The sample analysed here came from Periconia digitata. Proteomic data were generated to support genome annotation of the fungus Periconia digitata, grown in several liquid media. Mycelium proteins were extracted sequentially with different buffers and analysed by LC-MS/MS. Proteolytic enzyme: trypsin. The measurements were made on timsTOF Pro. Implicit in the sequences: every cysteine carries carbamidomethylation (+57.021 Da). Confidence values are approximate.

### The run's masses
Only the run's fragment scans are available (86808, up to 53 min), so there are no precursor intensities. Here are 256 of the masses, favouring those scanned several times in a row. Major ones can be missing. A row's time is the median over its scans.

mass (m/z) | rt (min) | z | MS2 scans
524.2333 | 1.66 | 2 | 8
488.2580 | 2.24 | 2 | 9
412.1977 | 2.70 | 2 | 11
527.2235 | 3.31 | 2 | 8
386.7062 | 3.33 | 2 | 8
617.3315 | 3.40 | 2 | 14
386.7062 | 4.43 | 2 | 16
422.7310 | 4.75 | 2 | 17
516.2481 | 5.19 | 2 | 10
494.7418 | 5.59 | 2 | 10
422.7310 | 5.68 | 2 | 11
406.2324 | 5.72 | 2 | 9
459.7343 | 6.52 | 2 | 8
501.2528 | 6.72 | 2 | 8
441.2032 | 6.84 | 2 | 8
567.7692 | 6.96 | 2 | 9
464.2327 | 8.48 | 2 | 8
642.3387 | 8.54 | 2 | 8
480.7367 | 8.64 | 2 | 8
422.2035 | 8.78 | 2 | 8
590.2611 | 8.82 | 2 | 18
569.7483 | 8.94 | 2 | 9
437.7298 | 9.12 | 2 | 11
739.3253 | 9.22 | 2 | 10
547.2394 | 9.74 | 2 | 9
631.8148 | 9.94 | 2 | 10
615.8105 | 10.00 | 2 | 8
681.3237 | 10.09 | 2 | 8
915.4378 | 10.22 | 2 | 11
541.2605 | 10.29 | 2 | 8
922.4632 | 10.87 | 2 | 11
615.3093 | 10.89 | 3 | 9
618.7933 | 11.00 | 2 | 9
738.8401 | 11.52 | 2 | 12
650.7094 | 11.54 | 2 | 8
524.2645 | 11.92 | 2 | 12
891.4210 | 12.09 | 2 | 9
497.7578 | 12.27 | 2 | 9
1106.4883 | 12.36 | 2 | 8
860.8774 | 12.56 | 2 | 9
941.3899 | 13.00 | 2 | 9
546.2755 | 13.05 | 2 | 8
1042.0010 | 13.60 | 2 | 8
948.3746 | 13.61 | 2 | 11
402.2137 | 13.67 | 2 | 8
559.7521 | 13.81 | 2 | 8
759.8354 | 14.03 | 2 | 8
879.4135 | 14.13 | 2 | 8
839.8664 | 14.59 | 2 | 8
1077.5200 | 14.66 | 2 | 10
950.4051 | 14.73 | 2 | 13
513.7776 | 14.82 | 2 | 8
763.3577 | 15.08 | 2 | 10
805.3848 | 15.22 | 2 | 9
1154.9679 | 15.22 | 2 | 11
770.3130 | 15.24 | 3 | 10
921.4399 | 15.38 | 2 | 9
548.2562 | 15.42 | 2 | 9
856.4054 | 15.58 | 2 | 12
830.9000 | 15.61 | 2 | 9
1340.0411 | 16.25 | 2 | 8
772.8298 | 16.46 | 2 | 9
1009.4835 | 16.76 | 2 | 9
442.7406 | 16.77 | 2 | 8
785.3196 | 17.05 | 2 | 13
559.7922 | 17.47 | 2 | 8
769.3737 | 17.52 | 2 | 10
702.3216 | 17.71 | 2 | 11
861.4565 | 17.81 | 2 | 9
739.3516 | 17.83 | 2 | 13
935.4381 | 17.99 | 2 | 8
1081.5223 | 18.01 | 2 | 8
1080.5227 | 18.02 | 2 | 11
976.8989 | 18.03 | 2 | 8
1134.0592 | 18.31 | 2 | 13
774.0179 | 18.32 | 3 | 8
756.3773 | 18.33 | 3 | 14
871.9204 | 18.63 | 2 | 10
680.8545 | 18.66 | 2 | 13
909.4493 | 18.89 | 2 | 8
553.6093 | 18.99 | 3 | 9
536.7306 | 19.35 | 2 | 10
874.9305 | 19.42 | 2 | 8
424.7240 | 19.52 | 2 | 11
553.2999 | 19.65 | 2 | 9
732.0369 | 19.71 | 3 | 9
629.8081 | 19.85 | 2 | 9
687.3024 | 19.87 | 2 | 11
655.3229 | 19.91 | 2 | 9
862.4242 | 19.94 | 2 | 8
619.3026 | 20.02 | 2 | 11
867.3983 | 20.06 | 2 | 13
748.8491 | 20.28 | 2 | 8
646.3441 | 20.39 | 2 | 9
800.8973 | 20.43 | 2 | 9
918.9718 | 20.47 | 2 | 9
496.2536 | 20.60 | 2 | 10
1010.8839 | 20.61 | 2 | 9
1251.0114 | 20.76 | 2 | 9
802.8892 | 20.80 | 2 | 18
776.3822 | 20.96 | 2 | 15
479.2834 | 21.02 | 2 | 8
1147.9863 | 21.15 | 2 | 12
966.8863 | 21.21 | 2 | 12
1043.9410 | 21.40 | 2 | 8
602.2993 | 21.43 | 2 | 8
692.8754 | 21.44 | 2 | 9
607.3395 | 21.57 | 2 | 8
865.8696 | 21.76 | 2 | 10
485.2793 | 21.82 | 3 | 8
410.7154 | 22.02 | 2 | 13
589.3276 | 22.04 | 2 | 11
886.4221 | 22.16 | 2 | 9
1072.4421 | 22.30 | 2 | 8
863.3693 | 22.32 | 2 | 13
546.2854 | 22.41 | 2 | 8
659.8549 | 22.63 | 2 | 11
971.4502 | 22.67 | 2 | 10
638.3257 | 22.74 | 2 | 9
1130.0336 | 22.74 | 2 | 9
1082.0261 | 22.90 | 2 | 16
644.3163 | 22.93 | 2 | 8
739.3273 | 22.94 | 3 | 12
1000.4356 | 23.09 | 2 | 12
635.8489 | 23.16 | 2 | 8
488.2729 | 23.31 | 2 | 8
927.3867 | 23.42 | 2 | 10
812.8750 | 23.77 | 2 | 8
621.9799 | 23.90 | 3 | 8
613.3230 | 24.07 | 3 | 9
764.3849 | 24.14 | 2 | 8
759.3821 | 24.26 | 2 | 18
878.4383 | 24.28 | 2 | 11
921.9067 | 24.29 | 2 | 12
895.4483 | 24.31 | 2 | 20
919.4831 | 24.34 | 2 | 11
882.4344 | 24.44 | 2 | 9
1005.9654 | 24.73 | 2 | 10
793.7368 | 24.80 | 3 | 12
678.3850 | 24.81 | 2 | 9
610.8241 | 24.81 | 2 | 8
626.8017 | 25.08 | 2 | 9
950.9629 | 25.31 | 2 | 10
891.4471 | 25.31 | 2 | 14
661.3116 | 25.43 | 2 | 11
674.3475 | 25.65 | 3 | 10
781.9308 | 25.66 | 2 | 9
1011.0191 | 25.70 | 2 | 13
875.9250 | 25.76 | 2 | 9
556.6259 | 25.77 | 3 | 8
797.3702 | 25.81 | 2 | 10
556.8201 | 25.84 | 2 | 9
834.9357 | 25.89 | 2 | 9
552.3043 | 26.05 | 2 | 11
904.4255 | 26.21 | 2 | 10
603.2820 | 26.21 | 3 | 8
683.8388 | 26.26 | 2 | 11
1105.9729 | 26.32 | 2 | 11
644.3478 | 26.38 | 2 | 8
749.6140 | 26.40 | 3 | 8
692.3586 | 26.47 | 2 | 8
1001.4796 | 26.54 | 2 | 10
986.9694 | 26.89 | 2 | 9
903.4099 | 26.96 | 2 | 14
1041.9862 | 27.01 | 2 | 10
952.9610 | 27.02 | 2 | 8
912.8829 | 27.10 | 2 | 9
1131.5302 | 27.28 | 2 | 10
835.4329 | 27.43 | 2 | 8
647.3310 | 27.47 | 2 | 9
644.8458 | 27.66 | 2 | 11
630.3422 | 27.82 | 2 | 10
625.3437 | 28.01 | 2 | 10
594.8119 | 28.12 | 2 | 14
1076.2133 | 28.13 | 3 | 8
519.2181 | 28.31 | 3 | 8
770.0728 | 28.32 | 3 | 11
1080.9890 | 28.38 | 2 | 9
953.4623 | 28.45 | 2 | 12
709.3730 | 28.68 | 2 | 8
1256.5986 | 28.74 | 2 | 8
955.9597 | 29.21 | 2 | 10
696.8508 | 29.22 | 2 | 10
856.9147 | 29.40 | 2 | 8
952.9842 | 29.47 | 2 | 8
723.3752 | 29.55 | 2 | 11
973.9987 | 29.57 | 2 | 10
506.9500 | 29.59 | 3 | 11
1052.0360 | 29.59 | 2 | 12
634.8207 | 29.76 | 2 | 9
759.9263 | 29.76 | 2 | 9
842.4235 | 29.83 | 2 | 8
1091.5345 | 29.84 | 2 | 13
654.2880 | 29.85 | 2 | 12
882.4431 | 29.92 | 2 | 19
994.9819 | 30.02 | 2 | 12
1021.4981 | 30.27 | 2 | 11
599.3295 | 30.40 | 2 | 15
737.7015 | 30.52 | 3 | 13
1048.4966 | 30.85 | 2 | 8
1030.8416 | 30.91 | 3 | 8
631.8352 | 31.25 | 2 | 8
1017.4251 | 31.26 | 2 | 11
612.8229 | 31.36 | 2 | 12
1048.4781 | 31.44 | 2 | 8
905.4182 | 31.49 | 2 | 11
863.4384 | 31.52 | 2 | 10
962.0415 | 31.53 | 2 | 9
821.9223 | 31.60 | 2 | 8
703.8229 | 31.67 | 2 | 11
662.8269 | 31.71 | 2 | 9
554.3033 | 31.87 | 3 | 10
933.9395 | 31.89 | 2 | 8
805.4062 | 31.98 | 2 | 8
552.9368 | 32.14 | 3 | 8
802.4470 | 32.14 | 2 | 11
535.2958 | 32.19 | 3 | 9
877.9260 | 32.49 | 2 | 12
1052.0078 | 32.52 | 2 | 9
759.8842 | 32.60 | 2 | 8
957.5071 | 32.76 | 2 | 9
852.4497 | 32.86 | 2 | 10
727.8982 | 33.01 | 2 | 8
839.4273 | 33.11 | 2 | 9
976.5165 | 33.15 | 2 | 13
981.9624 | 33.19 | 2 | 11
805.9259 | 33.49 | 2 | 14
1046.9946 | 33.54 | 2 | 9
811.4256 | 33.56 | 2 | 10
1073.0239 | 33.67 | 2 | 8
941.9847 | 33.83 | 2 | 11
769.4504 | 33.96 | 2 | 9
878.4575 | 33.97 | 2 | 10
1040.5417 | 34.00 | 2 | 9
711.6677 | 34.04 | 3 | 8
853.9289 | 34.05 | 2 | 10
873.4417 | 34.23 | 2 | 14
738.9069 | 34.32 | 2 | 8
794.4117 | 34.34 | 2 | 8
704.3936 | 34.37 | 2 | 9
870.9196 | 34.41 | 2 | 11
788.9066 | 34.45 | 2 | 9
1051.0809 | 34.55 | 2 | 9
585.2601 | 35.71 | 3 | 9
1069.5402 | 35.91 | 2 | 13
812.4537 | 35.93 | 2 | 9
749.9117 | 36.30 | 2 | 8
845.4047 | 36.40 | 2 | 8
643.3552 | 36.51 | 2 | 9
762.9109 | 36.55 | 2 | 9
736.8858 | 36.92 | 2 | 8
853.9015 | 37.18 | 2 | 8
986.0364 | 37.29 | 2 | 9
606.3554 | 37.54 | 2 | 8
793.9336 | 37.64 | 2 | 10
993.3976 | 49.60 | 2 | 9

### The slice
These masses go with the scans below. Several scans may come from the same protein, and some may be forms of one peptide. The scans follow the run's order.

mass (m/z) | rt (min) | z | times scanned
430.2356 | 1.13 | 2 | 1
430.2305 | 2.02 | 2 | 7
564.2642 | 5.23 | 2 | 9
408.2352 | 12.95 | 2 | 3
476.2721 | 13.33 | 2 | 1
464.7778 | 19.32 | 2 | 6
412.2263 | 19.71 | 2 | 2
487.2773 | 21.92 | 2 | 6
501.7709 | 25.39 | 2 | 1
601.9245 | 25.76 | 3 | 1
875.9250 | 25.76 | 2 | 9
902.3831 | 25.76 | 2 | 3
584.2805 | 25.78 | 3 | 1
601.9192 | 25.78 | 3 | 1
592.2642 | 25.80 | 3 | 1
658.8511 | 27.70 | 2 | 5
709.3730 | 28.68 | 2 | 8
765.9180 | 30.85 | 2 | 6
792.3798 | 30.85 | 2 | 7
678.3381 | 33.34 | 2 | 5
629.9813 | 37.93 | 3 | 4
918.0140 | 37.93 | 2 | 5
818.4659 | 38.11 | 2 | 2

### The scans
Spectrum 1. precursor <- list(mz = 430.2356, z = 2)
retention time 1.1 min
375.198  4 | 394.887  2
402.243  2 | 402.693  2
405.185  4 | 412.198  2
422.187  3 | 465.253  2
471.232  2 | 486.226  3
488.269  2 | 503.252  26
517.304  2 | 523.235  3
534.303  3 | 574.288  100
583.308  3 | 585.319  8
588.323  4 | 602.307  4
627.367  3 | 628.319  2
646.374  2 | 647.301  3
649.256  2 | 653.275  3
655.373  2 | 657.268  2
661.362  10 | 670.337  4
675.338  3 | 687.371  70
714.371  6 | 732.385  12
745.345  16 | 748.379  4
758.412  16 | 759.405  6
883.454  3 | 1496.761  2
Sequence: TAIAQEAR
Probability: 0.99
Peak identities:
- y3, 375.20
- y4, 503.25
- y5, 574.29
- y6, 687.37
- y7, 758.41
- y4-NH3, 486.23

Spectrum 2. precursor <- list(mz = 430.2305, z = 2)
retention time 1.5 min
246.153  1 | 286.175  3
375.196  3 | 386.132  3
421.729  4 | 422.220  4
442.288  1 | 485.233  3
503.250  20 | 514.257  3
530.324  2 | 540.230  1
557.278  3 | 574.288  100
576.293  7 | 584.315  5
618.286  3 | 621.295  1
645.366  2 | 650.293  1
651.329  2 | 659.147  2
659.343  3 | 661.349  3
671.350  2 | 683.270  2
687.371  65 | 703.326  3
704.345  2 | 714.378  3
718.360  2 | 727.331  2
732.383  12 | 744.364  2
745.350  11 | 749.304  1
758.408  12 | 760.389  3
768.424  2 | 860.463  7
The same precursor as scan 1 and at about the same time. Shared peaks include that scan's y3, y4, y5, y6 and y7.
Sequence: TAIAQEAR
Probability: 0.99
Peak identities:
- y2, 246.15
- y3, 375.20
- y4, 503.25
- y5, 574.29
- y6, 687.37
- y7, 758.41
- b3, 286.18

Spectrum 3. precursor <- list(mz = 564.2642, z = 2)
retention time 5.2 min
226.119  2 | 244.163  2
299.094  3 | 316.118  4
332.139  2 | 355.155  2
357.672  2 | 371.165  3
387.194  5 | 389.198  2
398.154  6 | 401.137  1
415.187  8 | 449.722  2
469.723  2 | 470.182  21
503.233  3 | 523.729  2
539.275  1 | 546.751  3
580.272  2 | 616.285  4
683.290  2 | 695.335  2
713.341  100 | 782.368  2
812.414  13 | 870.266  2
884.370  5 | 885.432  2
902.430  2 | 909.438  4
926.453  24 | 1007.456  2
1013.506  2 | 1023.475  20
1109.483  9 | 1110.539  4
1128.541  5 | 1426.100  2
Sequence: NSNVPQEDPK
Probability: 0.99
Peak identities:
- y2, 244.16
- y5, 616.29
- y6, 713.34
- y7, 812.41
- y8, 926.45
- y9, 1013.51
- b3, 316.12
- b4, 415.19
- b8, 884.37
- y6-H2O, 695.34
- y8-NH3, 909.44
- b3-NH3, 299.09
- a4, 387.19
- int. PQ, 226.12
- int. PQED, 470.18

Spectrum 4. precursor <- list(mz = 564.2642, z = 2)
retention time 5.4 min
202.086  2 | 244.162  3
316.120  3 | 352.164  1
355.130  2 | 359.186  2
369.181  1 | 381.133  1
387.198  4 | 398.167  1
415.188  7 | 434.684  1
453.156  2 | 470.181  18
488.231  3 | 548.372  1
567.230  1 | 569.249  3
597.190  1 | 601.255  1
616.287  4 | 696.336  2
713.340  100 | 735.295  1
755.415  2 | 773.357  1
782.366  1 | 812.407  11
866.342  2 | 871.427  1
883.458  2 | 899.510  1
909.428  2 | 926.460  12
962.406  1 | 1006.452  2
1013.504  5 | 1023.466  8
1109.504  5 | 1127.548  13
Same precursor as scan 3 and at about the same time. The peaks in common include scan 3's b3, b4, y2, y5, y6, y7, y8 and y9.
Sequence: NSNVPQEDPK
Probability: 0.99
Peak identities:
- y2, 244.16
- y3, 359.19
- y4, 488.23
- y5, 616.29
- y6, 713.34
- y7, 812.41
- y8, 926.46
- y9, 1013.50
- b2, 202.09
- b3, 316.12
- b4, 415.19
- y8-NH3, 909.43
- b4-NH3, 398.17
- b8-H2O, 866.34
- a4, 387.20
- int. PQED, 470.18

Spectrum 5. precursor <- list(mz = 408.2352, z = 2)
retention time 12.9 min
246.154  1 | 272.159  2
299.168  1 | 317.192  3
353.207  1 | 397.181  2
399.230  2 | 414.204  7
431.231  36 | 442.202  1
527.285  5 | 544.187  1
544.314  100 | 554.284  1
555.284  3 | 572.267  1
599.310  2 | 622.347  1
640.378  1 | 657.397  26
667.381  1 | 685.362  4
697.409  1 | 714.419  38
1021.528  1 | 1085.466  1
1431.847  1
Sequence: TGILNAAR
Probability: 0.99
Peak identities:
- y2, 246.15
- y3, 317.19
- y4, 431.23
- y5, 544.31
- y6, 657.40
- y7, 714.42
- b3, 272.16
- y4-NH3, 414.20
- y5-NH3, 527.29
- y6-NH3, 640.38
- parent-H2O^2+, 399.23
- int. LNA, 299.17

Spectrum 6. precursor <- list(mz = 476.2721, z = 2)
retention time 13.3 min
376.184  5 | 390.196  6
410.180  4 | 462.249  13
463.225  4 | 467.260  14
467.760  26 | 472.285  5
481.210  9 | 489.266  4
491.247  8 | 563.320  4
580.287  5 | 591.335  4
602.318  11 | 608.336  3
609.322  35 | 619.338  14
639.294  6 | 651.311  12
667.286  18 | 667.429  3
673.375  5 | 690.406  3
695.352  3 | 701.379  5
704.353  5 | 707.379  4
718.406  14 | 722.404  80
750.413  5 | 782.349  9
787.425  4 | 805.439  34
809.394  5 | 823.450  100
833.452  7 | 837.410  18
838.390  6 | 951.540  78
Sequence: KTLFEVSK
Probability: 0.99
Peak identities:
- y4, 462.25
- y5, 609.32
- y6, 722.40
- y7, 823.45
- b5, 619.34
- b6, 718.41
- b7, 805.44
- b4-H2O, 472.29
- b5-NH3, 602.32
- b6-NH3, 701.38
- b7-H2O, 787.43
- parent-NH3^2+, 467.76
- parent, 951.54
- int. FEV, 376.18
- int. LFE, 390.20
- int. LFEV, 489.27
- int. TLFE, 491.25

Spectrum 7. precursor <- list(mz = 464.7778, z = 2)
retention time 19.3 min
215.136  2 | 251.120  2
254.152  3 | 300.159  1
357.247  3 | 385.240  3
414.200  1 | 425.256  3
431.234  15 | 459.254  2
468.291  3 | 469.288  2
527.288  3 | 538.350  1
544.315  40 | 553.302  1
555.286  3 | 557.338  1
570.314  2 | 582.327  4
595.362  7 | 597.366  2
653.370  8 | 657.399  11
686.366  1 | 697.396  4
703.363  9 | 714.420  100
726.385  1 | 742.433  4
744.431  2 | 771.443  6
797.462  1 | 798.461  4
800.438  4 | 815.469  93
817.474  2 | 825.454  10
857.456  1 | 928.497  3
Relative to scan 5, this peptide measures about 113.09 Da heavier. Shared peaks include that scan's y4, y5, y6 and y7. Shifted by that mass: that scan's b3 to 385.24 (b4 here).
Sequence: ITGILNAAR
Probability: 0.99
Peak identities:
- y4, 431.23
- y5, 544.32
- y6, 657.40
- y7, 714.42
- y8, 815.47
- b2, 215.14
- b4, 385.24
- y3-NH3, 300.16
- y4-NH3, 414.20
- y5-NH3, 527.29
- y7-NH3, 697.40
- y8-H2O, 797.46
- b3-H2O, 254.15
- a4, 357.25

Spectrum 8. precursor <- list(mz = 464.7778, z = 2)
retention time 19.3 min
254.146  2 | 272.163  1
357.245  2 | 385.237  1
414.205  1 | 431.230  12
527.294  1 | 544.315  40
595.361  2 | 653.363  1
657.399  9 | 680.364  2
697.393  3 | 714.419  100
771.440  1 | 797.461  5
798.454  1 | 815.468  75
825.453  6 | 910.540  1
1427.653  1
Same precursor as scan 7 and at about the same time. The peaks in common include scan 7's b4, y4, y5, y6, y7 and y8.
Sequence: ITGILNAAR
Probability: 0.99
Peak identities:
- y4, 431.23
- y5, 544.32
- y6, 657.40
- y7, 714.42
- y8, 815.47
- b3, 272.16
- b4, 385.24
- y4-NH3, 414.21
- y5-NH3, 527.29
- y7-NH3, 697.39
- y8-H2O, 797.46
- y8-NH3, 798.45
- b3-H2O, 254.15
- a4, 357.25

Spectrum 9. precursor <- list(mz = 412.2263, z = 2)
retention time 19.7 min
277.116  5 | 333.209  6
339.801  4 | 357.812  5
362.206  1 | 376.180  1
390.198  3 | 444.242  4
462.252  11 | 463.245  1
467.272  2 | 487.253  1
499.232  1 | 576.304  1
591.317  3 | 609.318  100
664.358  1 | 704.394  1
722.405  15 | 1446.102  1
Relative to scan 6, this peptide measures about 128.09 Da lighter. Recurring here: that scan's y4, y5 and y6.
Sequence: TLFEVSK
Probability: 0.99
Peak identities:
- y3, 333.21
- y4, 462.25
- y5, 609.32
- y6, 722.41
- b3, 362.21
- y4-H2O, 444.24
- y5-H2O, 591.32
- y6-H2O, 704.39
- int. FE, 277.12
- int. LFE, 390.20

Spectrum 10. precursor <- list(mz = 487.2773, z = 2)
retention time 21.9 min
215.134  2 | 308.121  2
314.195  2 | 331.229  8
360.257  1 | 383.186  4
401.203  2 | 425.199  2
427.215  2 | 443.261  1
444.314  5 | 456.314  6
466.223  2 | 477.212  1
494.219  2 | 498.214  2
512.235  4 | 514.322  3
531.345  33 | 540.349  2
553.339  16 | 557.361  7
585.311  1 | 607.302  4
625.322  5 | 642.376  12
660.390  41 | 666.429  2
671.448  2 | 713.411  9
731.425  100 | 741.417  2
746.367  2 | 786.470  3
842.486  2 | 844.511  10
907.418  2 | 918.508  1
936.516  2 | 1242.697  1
Sequence: ELAESIIAK
Probability: 0.99
Peak identities:
- y3, 331.23
- y4, 444.31
- y5, 531.35
- y6, 660.39
- y7, 731.43
- y8, 844.51
- y5-NH3, 514.32
- y6-H2O, 642.38
- y7-H2O, 713.41
- b4-H2O, 425.20
- b5-H2O, 512.24
- b6-H2O, 625.32
- a2, 215.13
- int. LAES, 401.20

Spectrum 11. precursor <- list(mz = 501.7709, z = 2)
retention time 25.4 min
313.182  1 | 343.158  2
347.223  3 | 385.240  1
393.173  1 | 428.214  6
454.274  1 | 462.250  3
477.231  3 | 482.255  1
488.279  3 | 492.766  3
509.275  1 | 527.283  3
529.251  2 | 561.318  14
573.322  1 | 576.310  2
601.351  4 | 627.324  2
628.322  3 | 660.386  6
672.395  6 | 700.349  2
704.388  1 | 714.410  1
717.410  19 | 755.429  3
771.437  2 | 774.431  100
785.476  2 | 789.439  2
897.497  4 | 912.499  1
Sequence: DLGGVVDVTK
Probability: 0.99
Peak identities:
- y3, 347.22
- y4, 462.25
- y5, 561.32
- y6, 660.39
- y7, 717.41
- y8, 774.43
- b4, 343.16
- parent-H2O^2+, 492.77
- int. GGVV, 313.18

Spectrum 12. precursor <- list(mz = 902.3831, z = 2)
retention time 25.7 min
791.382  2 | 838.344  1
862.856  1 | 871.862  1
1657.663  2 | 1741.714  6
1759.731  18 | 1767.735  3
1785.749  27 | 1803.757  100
Sequence: unidentified

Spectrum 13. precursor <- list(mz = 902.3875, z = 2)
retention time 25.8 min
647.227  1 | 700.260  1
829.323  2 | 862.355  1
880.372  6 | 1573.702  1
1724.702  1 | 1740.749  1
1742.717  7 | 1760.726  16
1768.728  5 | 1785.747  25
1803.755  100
Sequence: ETAQLEAQAYELEQK plus an iron(III) ion in place of three protons (+52.911 Da), site not determined
Probability: 0.40
Peak identities:
- y13, 1573.70
- parent, 1803.76

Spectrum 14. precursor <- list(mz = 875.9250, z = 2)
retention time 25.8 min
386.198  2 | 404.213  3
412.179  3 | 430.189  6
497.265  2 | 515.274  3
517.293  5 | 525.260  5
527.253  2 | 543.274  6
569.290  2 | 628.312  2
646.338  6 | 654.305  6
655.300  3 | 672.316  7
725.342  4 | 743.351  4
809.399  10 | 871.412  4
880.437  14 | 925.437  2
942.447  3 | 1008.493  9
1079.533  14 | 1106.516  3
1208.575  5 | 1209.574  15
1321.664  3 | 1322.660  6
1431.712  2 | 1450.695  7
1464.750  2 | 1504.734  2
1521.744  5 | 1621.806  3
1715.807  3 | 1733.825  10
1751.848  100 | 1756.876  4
Sequence: ETAQLEAQAYELEQK
Probability: 0.99
Peak identities:
- y3, 404.21
- y4, 517.29
- y5, 646.34
- y6, 809.40
- y7, 880.44
- y8, 1008.49
- y9, 1079.53
- y10, 1208.58
- y11, 1321.66
- y14, 1621.81
- b4, 430.19
- b5, 543.27
- b6, 672.32
- b7, 743.35
- b8, 871.41
- b9, 942.45
- y3-H2O, 386.20
- y12-H2O, 1431.71
- b4-H2O, 412.18
- b5-H2O, 525.26
- b6-H2O, 654.31
- b7-H2O, 725.34

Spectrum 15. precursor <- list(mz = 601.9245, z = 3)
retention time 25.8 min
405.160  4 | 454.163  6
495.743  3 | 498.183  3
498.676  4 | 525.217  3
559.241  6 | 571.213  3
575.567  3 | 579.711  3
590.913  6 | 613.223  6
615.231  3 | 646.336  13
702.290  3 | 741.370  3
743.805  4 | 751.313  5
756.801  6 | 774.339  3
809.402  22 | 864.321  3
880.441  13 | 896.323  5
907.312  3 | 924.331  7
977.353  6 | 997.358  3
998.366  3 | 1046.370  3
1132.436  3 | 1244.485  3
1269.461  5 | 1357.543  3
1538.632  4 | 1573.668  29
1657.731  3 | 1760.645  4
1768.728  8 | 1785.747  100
Sequence: ETAQLEAQAYELEQK with an iron(III) ion in place of three protons (+52.911 Da) (unlocalised)
Probability: 0.40
Peak identities:
- y5, 646.34
- y6, 809.40
- y7, 880.44
- y13, 1573.67
- b8, 924.33
- y8-H2O^2+, 495.74
- y11-NH3, 1357.54
- b9-H2O, 977.35
- b11-H2O, 1269.46

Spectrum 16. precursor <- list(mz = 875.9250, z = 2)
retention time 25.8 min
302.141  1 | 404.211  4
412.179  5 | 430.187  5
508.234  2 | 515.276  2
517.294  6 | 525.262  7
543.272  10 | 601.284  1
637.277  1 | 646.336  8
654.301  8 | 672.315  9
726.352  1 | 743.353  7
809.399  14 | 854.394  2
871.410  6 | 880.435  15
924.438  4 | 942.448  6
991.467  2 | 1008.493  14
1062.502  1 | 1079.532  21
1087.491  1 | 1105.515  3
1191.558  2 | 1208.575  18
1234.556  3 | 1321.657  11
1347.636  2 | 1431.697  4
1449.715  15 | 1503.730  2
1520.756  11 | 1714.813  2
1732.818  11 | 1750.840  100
The same precursor as scan 14 and at about the same time. Shared peaks include that scan's y4, y5, y6, y7, y8, y9, y10 and y11.
Sequence: ETAQLEAQAYELEQK
Probability: 0.99
Peak identities:
- y3, 404.21
- y4, 517.29
- y5, 646.34
- y6, 809.40
- y7, 880.44
- y8, 1008.49
- y9, 1079.53
- y10, 1208.58
- y11, 1321.66
- y12, 1449.72
- y13, 1520.76
- b4, 430.19
- b5, 543.27
- b6, 672.32
- b7, 743.35
- b8, 871.41
- b9, 942.45
- b10, 1105.52
- b11, 1234.56
- b12, 1347.64
- y8-NH3, 991.47
- y9-NH3, 1062.50
- y12-H2O, 1431.70
- y13-NH3, 1503.73
- b4-H2O, 412.18
- b5-H2O, 525.26
- b6-H2O, 654.30
- b9-H2O, 924.44
- b10-H2O, 1087.49
- a5, 515.28
- parent, 1750.84

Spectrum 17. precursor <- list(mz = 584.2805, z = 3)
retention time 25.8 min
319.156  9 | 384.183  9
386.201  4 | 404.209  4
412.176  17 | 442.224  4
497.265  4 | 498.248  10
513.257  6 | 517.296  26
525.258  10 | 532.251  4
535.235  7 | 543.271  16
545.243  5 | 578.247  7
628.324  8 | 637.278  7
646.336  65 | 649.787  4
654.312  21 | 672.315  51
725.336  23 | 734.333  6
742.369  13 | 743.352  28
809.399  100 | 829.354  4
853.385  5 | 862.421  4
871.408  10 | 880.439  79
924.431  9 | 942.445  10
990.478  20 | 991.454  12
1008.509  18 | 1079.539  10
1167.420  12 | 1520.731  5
The same neutral mass as scan 14, in a different charge state and at about the same time. The peaks in common include that scan's b9, y3, y4, y5, y6, y7, y8 and y9.
Sequence: ETAQLEAQAYELEQK
Probability: 0.99
Peak identities:
- y3, 404.21
- y4, 517.30
- y5, 646.34
- y6, 809.40
- y7, 880.44
- y8, 1008.51
- y9, 1079.54
- y13, 1520.73
- b5, 543.27
- b6, 672.32
- b7, 743.35
- b8, 871.41
- b9, 942.45
- y3-H2O, 386.20
- y5-H2O, 628.32
- y7-H2O, 862.42
- y8-H2O, 990.48
- y8-NH3, 991.45
- b4-H2O, 412.18
- b5-H2O, 525.26
- b6-H2O, 654.31
- b7-H2O, 725.34
- b8-H2O, 853.39
- b9-H2O, 924.43
- int. AQLE, 442.22
- int. YELE, 535.24

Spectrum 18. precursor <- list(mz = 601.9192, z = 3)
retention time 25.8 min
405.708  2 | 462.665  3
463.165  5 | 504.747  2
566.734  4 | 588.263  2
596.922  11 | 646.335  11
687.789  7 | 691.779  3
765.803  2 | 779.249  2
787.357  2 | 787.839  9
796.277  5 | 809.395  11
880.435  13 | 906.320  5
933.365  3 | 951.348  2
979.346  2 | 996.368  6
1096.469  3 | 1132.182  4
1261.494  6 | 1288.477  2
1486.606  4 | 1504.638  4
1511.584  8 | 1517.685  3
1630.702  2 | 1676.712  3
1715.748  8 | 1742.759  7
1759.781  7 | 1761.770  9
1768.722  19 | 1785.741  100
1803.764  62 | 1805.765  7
Sequence: ETAQLEAQAYELEQK and an iron(III) ion in place of three protons (+52.911 Da), position not fixed by the fragments
Probability: 0.40
Peak identities:
- y5, 646.34
- y6, 809.40
- y7, 880.44
- y8^2+, 504.75
- y10, 1261.49
- y11^2+, 687.79
- b7, 796.28
- b7-NH3, 779.25
- b8-H2O, 906.32
- b13-H2O, 1511.58

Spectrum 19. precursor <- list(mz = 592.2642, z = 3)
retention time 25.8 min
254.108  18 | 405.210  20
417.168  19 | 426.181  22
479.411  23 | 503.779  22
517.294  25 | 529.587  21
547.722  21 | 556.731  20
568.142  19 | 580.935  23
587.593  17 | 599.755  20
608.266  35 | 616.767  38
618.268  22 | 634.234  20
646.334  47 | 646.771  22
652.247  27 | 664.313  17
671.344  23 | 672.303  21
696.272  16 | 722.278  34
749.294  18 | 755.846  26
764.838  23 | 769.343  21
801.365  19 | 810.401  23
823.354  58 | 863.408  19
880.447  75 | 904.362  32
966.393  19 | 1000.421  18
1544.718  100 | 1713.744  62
Against scan 14, the neutral mass is about 23.94 Da heavier. The peaks in common include scan 14's y4, y5 and y7. Shifted by that mass: scan 14's b9 to 966.39.
Sequence: ETAQLEAQAYELEQK with an aluminium ion in place of three protons (+23.958 Da); the site is not settled
Probability: 0.90
Peak identities:
- y4, 517.29
- y5, 646.33
- y6^2+, 405.21
- y7, 880.45
- y10^2+, 616.77
- y13, 1544.72
- b6, 696.27
- b9, 966.39
- y7-NH3, 863.41
- y10-NH3^2+, 608.27
- y11-H2O^2+, 664.31
- b7-H2O, 749.29

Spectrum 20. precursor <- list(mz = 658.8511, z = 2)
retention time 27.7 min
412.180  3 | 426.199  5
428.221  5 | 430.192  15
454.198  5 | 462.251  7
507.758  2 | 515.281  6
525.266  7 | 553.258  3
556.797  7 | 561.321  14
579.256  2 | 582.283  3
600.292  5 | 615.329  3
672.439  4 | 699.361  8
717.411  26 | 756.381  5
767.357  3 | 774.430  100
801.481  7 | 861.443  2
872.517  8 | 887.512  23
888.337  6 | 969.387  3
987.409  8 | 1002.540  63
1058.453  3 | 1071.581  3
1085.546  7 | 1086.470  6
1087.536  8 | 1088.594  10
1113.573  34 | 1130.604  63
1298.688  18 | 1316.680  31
Against scan 11, the neutral mass is about 314.16 Da heavier. Shared peaks include that scan's y4, y5, y7 and y8.
Sequence: SVQDLGGVVDVTK
Probability: 0.99
Peak identities:
- y4, 462.25
- y5, 561.32
- y7, 717.41
- y8, 774.43
- y9, 887.51
- y10, 1002.54
- y11, 1130.60
- y12^2+, 615.33
- b4, 430.19
- b6, 600.29
- b8, 756.38
- y11-NH3, 1113.57
- y11-H2O^2+, 556.80
- b4-H2O, 412.18
- b5-H2O, 525.27
- b6-H2O, 582.28

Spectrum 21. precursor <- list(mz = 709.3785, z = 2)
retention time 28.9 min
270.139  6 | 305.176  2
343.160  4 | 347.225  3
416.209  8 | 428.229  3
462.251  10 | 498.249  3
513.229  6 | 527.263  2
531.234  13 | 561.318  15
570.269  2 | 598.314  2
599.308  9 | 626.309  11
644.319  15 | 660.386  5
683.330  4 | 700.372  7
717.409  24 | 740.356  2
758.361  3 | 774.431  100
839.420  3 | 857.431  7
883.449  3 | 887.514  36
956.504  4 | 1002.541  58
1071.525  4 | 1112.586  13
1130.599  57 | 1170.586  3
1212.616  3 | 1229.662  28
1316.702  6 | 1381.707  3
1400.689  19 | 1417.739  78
Relative to scan 20, the neutral mass is about 101.05 Da heavier. Recurring here: that scan's y4, y5, y7, y8, y9, y10 and y11. Shifted by that mass: scan 20's b4 to 531.23 (b5 here), b8 to 857.43 (b9 here).
Sequence: TSVQDLGGVVDVTK
Probability: 0.99
Peak identities:
- y3, 347.23
- y4, 462.25
- y5, 561.32
- y6, 660.39
- y7, 717.41
- y8, 774.43
- y9, 887.51
- y10, 1002.54
- y11, 1130.60
- y12, 1229.66
- y13, 1316.70
- b4, 416.21
- b5, 531.23
- b6, 644.32
- b8, 758.36
- b9, 857.43
- b10, 956.50
- b11, 1071.53
- b12, 1170.59
- y11-H2O, 1112.59
- y12-NH3, 1212.62
- b3-H2O, 270.14
- b5-H2O, 513.23
- b6-H2O, 626.31
- b7-H2O, 683.33
- b8-H2O, 740.36
- b9-H2O, 839.42
- parent-H2O^2+, 700.37
- parent, 1417.74
- int. VQD, 343.16

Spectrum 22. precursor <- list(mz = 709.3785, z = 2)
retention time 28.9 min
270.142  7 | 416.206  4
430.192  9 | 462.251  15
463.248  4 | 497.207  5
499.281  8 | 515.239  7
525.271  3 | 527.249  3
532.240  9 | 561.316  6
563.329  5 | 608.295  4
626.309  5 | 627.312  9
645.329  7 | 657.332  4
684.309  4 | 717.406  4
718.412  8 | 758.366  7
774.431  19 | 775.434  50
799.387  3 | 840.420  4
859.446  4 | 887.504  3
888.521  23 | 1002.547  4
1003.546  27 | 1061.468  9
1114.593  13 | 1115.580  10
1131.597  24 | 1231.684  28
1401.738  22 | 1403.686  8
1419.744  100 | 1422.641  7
Same precursor as scan 21 and at about the same time. Recurring here: that scan's b4, b8, y4, y5, y7, y8, y9 and y10.
Sequence: TSVQDLGGVVDVTK
Probability: 0.99
Peak identities:
- y4, 462.25
- y5, 561.32
- y7, 717.41
- y8, 774.43
- y9, 887.50
- y10, 1002.55
- b4, 416.21
- b8, 758.37
- b3-H2O, 270.14
- b6-H2O, 626.31
- b7-NH3, 684.31
- b9-NH3, 840.42

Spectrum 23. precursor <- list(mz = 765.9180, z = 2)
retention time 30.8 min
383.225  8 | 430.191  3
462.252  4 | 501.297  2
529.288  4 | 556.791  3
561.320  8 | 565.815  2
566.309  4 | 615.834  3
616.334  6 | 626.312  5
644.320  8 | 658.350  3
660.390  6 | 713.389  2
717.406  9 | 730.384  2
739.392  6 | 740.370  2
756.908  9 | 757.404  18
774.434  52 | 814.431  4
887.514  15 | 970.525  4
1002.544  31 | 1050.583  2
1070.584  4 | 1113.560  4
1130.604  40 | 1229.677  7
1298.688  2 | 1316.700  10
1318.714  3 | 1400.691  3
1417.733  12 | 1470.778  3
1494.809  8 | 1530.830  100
Against scan 21, this peptide measures about 113.08 Da heavier. Shared peaks include scan 21's y6, y7, y8, y9, y10, y11, y12 and y13. Moved by the same mass: scan 21's b4 to 529.29 (b5 here), b5 to 644.32 (b6 here), b6 to 757.40 (b7 here), b9 to 970.53 (b10 here).
Sequence: ITSVQDLGGVVDVTK
Probability: 0.99
Peak identities:
- y4, 462.25
- y5, 561.32
- y6, 660.39
- y7, 717.41
- y8, 774.43
- y9, 887.51
- y10, 1002.54
- y11, 1130.60
- y11^2+, 565.82
- y12, 1229.68
- y13, 1316.70
- y14, 1417.73
- b5, 529.29
- b6, 644.32
- b7, 757.40
- b8, 814.43
- b10, 970.53
- y11-NH3, 1113.56
- y11-H2O^2+, 556.79
- y13-H2O, 1298.69
- b4-H2O, 383.23
- b6-H2O, 626.31
- b7-H2O, 739.39
- b7-NH3, 740.37
- a5, 501.30
- parent-H2O^2+, 756.91
- parent, 1530.83
- int. SVQD, 430.19

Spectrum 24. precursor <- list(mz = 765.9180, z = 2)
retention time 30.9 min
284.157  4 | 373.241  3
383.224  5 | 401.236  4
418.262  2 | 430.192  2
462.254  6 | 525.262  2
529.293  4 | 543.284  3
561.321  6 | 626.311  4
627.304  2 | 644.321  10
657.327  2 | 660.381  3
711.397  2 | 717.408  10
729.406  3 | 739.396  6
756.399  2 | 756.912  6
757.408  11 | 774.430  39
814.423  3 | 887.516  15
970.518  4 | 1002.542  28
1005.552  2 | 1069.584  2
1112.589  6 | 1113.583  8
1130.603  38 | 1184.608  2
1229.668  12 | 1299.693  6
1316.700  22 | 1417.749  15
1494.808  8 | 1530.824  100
Same precursor as scan 23 and at about the same time. Shared peaks include that scan's y7, y8, y9, y10, y11, y12, y13 and y14.
Sequence: ITSVQDLGGVVDVTK
Probability: 0.99
Peak identities:
- y4, 462.25
- y5, 561.32
- y6, 660.38
- y7, 717.41
- y8, 774.43
- y9, 887.52
- y10, 1002.54
- y11, 1130.60
- y12, 1229.67
- y13, 1316.70
- y14, 1417.75
- b4, 401.24
- b5, 529.29
- b6, 644.32
- b7, 757.41
- b8, 814.42
- b10, 970.52
- b11, 1069.58
- b12, 1184.61
- y11-H2O, 1112.59
- y11-NH3, 1113.58
- b3-H2O, 284.16
- b4-H2O, 383.22
- b6-H2O, 626.31
- b6-NH3, 627.30
- b7-H2O, 739.40
- a4, 373.24
- a7, 729.41
- parent-H2O^2+, 756.91
- parent, 1530.82
- int. SVQD, 430.19

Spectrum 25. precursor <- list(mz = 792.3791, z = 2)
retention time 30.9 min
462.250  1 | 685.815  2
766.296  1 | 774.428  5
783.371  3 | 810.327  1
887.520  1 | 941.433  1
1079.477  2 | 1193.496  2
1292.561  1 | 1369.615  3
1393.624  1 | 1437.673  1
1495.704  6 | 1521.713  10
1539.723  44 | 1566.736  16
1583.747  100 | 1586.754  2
Sequence: ITSVQDLGGVVDVTK, carrying an iron(III) ion in place of three protons (+52.911 Da) at an undetermined site
Probability: 0.40
Peak identities:
- y4, 462.25
- y8, 774.43
- y9, 887.52
- y13, 1369.62
- b7, 810.33
- parent-H2O^2+, 783.37
- parent, 1583.75

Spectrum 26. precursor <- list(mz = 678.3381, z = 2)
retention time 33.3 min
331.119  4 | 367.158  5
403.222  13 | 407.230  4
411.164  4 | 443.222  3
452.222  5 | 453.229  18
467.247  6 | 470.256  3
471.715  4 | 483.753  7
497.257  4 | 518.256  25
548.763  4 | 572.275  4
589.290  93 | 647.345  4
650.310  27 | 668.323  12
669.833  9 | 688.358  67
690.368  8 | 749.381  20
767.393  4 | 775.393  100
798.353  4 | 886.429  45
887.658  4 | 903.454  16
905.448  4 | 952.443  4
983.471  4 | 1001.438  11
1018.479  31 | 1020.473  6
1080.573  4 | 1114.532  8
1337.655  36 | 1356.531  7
Sequence: (-17.03)-QILDQSVADVER
Probability: 0.99
Peak identities:
- y3, 403.22
- y4, 518.26
- y5, 589.29
- y6, 688.36
- y7, 775.39
- y8, 903.45
- y8^2+, 452.22
- y9, 1018.48
- b4, 453.23
- b6, 668.32
- b7, 767.39
- y5-NH3, 572.28
- y8-NH3, 886.43
- y8-H2O^2+, 443.22
- y9-NH3, 1001.44
- y10-NH3, 1114.53
- b6-H2O, 650.31
- b7-H2O, 749.38
- parent-NH3^2+, 669.83
- int. ILDQ, 470.26

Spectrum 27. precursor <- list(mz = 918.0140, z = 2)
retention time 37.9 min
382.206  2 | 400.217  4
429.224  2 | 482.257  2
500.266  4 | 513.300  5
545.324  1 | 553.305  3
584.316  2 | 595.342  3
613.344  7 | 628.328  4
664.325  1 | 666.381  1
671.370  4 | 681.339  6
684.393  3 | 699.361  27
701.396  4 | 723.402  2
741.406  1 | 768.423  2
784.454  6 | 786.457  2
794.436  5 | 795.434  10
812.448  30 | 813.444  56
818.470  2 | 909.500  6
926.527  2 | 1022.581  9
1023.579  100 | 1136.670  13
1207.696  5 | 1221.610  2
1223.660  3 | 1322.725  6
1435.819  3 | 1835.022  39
Sequence: AQSLLDAIPIPGNSPITK
Probability: 0.99
Peak identities:
- y5, 545.32
- y8, 813.44
- y9, 926.53
- y10, 1023.58
- y11, 1136.67
- y12, 1207.70
- y13, 1322.73
- y14, 1435.82
- y16^2+, 818.47
- b4, 400.22
- b5, 513.30
- b6, 628.33
- b7, 699.36
- b8, 812.45
- b9, 909.50
- b10, 1022.58
- y12-H2O^2+, 595.34
- b4-H2O, 382.21
- b8-H2O, 794.44
- a7, 671.37
- a8, 784.45
- parent, 1835.02

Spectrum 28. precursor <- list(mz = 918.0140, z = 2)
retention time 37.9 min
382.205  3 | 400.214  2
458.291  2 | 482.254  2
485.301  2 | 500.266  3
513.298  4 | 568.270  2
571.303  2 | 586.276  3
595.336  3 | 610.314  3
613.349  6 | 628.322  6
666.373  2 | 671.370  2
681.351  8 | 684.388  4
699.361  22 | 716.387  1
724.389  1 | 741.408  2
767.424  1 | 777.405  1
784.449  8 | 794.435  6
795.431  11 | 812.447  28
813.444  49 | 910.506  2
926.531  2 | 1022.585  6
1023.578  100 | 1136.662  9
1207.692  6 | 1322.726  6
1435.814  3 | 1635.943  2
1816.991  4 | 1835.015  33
The same precursor as scan 27 and at about the same time. Recurring here: that scan's b10, y8, y9, y10, y11, y12, y13 and y14.
Sequence: AQSLLDAIPIPGNSPITK
Probability: 0.99
Peak identities:
- y4, 458.29
- y7, 716.39
- y8, 813.44
- y9, 926.53
- y10, 1023.58
- y11, 1136.66
- y12, 1207.69
- y13, 1322.73
- y14, 1435.81
- y16, 1635.94
- b4, 400.21
- b5, 513.30
- b6, 628.32
- b7, 699.36
- b8, 812.45
- b10, 1022.59
- y12-H2O^2+, 595.34
- b4-H2O, 382.21
- b6-H2O, 610.31
- b7-H2O, 681.35
- b8-H2O, 794.44
- b8-NH3, 795.43
- a7, 671.37
- a8, 784.45
- parent, 1835.02

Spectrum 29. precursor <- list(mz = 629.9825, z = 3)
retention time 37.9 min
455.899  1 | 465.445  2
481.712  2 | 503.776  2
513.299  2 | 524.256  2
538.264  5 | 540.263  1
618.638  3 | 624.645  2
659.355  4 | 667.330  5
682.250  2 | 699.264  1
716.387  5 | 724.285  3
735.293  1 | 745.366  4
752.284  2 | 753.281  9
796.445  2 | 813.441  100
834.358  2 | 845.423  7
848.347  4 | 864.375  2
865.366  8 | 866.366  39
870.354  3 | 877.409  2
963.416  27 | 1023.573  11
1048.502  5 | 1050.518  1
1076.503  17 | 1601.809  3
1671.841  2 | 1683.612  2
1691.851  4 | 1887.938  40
Sequence: AQSLLDAIPIPGNSPITK + an iron(III) ion in place of three protons (+52.911 Da) (site open)
Probability: 0.40
Peak identities:
- y6, 659.36
- y7, 716.39
- y8, 813.44
- y10, 1023.57
- y15, 1601.81
- b5, 513.30
- b7, 752.28
- b8, 865.37
- y10-NH3^2+, 503.78
- b8-NH3, 848.35
- parent, 1887.94

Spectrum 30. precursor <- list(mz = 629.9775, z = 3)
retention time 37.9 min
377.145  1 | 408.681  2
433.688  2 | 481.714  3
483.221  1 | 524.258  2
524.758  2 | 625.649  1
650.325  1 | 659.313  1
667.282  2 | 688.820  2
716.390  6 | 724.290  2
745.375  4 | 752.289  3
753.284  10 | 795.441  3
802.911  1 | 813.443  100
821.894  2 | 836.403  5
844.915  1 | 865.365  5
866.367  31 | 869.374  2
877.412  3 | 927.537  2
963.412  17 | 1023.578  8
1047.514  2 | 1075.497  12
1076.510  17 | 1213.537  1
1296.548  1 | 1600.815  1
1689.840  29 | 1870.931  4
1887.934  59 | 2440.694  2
Sequence: AQSLLDAIPIPGNSPITK and an iron(III) ion in place of three protons (+52.911 Da), position not fixed by the fragments
Probability: 0.40
Peak identities:
- y7, 716.39
- y8, 813.44
- y10, 1023.58
- y16^2+, 844.92
- b8, 865.37
- b10, 1075.50
- y8-H2O, 795.44
- y16-NH3^2+, 836.40
- parent, 1887.93

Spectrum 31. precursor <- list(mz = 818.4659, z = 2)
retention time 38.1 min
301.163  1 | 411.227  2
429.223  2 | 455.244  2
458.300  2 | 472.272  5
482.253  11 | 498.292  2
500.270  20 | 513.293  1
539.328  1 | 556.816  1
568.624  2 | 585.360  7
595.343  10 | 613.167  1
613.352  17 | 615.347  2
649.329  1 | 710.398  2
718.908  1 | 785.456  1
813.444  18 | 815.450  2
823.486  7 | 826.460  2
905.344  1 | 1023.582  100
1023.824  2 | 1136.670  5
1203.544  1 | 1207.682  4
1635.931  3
Against scan 27, this peptide measures about 199.10 Da lighter. The peaks in common include that scan's y8, y10, y11 and y12. Shifted by that mass: scan 27's b7 to 500.27 (b5 here), b8 to 613.35 (b6 here), b9 to 710.40 (b7 here), b10 to 823.49 (b8 here).
Sequence: SLLDAIPIPGNSPITK
Probability: 0.90
Peak identities:
- y4, 458.30
- y8, 813.44
- y10, 1023.58
- y11, 1136.67
- y12, 1207.68
- b5, 500.27
- b6, 613.35
- b7, 710.40
- b8, 823.49
- b4-H2O, 411.23
- b5-H2O, 482.25
- b6-H2O, 595.34
- a5, 472.27
- a6, 585.36
- parent, 1635.93

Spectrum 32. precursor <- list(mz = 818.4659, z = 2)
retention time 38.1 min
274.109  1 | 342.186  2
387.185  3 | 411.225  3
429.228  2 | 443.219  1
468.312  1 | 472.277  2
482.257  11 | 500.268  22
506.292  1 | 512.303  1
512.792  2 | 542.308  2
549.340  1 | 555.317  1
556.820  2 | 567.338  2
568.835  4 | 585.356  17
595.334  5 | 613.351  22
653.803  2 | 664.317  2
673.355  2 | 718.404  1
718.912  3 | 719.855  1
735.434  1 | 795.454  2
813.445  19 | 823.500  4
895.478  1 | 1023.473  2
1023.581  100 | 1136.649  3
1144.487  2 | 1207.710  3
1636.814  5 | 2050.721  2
The same precursor as scan 31 and at about the same time. The peaks in common include that scan's b5, b6, b8, y8, y10 and y11.
Sequence: SLLDAIPIPGNSPITK
Probability: 0.90
Peak identities:
- y8, 813.45
- y10, 1023.58
- y10^2+, 512.30
- y11, 1136.65
- y11^2+, 568.84
- y12, 1207.71
- y14^2+, 718.40
- b4, 429.23
- b5, 500.27
- b6, 613.35
- b8, 823.50
- b4-H2O, 411.23
- b5-H2O, 482.26
- b6-H2O, 595.33
- a5, 472.28
- a6, 585.36

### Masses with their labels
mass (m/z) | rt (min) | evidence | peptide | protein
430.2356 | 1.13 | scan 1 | TAIAQEAR | ATP synthase subunit 4 (A0A9W4U6J1)
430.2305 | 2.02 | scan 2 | TAIAQEAR | ATP synthase subunit 4 (A0A9W4U6J1)
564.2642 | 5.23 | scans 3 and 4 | NSNVPQEDPK | ATP synthase subunit 4 (A0A9W4U6J1)
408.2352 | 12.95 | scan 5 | TGILNAAR | ATP synthase subunit 4 (A0A9W4U6J1)
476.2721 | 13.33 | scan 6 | KTLFEVSK | ATP synthase subunit 4 (A0A9W4U6J1)
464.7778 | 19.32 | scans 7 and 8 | ITGILNAAR | ATP synthase subunit 4 (A0A9W4U6J1)
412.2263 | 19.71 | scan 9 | TLFEVSK | ATP synthase subunit 4 (A0A9W4U6J1)
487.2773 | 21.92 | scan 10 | ELAESIIAK | ATP synthase subunit 4 (A0A9W4U6J1)
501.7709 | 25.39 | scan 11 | DLGGVVDVTK | ATP synthase subunit 4 (A0A9W4U6J1)
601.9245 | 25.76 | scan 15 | ETAQLEAQAYELEQK + an iron(III) ion in place of three protons (+52.911 Da) (site open) (only a guess) | ATP synthase subunit 4 (A0A9W4U6J1), if the peptide is right
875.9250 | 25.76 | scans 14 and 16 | ETAQLEAQAYELEQK | ATP synthase subunit 4 (A0A9W4U6J1)
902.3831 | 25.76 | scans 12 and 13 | ETAQLEAQAYELEQK + an iron(III) ion in place of three protons (+52.911 Da) (site open) (only a guess) | ATP synthase subunit 4 (A0A9W4U6J1), if the peptide is right
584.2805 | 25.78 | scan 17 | ETAQLEAQAYELEQK | ATP synthase subunit 4 (A0A9W4U6J1)
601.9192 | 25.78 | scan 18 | ETAQLEAQAYELEQK + an iron(III) ion in place of three protons (+52.911 Da) (site open) (only a guess) | ATP synthase subunit 4 (A0A9W4U6J1), if the peptide is right
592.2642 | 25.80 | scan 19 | ETAQLEAQAYELEQK with an aluminium ion in place of three protons (+23.958 Da); the site is not settled | ATP synthase subunit 4 (A0A9W4U6J1)
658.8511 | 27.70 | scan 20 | SVQDLGGVVDVTK | ATP synthase subunit 4 (A0A9W4U6J1)
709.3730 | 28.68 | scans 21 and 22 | TSVQDLGGVVDVTK | ATP synthase subunit 4 (A0A9W4U6J1)
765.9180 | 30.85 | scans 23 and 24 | ITSVQDLGGVVDVTK | ATP synthase subunit 4 (A0A9W4U6J1)
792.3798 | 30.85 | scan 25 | ITSVQDLGGVVDVTK + an iron(III) ion in place of three protons (+52.911 Da) (site open) (only a guess) | ATP synthase subunit 4 (A0A9W4U6J1), if the peptide is right
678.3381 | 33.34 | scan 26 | (-17.03)-QILDQSVADVER | ATP synthase subunit 4 (A0A9W4U6J1)
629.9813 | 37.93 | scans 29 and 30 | AQSLLDAIPIPGNSPITK plus an iron(III) ion in place of three protons (+52.911 Da), site not determined (only a guess) | ATP synthase subunit 4 (A0A9W4U6J1), if the peptide is right
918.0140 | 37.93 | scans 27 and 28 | AQSLLDAIPIPGNSPITK | ATP synthase subunit 4 (A0A9W4U6J1)
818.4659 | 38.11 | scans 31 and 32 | SLLDAIPIPGNSPITK | ATP synthase subunit 4 (A0A9W4U6J1)

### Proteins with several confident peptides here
- Scans 1, 2, 3, 4, 5, 6, 7, 8, 9, 10, 11, 14, 16, 17, 19, 20, 21, 22, 23, 24, 26, 27, 28, 31 and 32: 15 peptides of ATP synthase subunit 4 (PDIGIT_LOCUS2311, A0A9W4U6J1). These scans cover residues 37-46, 49-66, 124-132, 143-187, 207-215 and 228-239 of its 245 residues. Scans 13, 15, 18, 25, 29 and 30 may belong here too.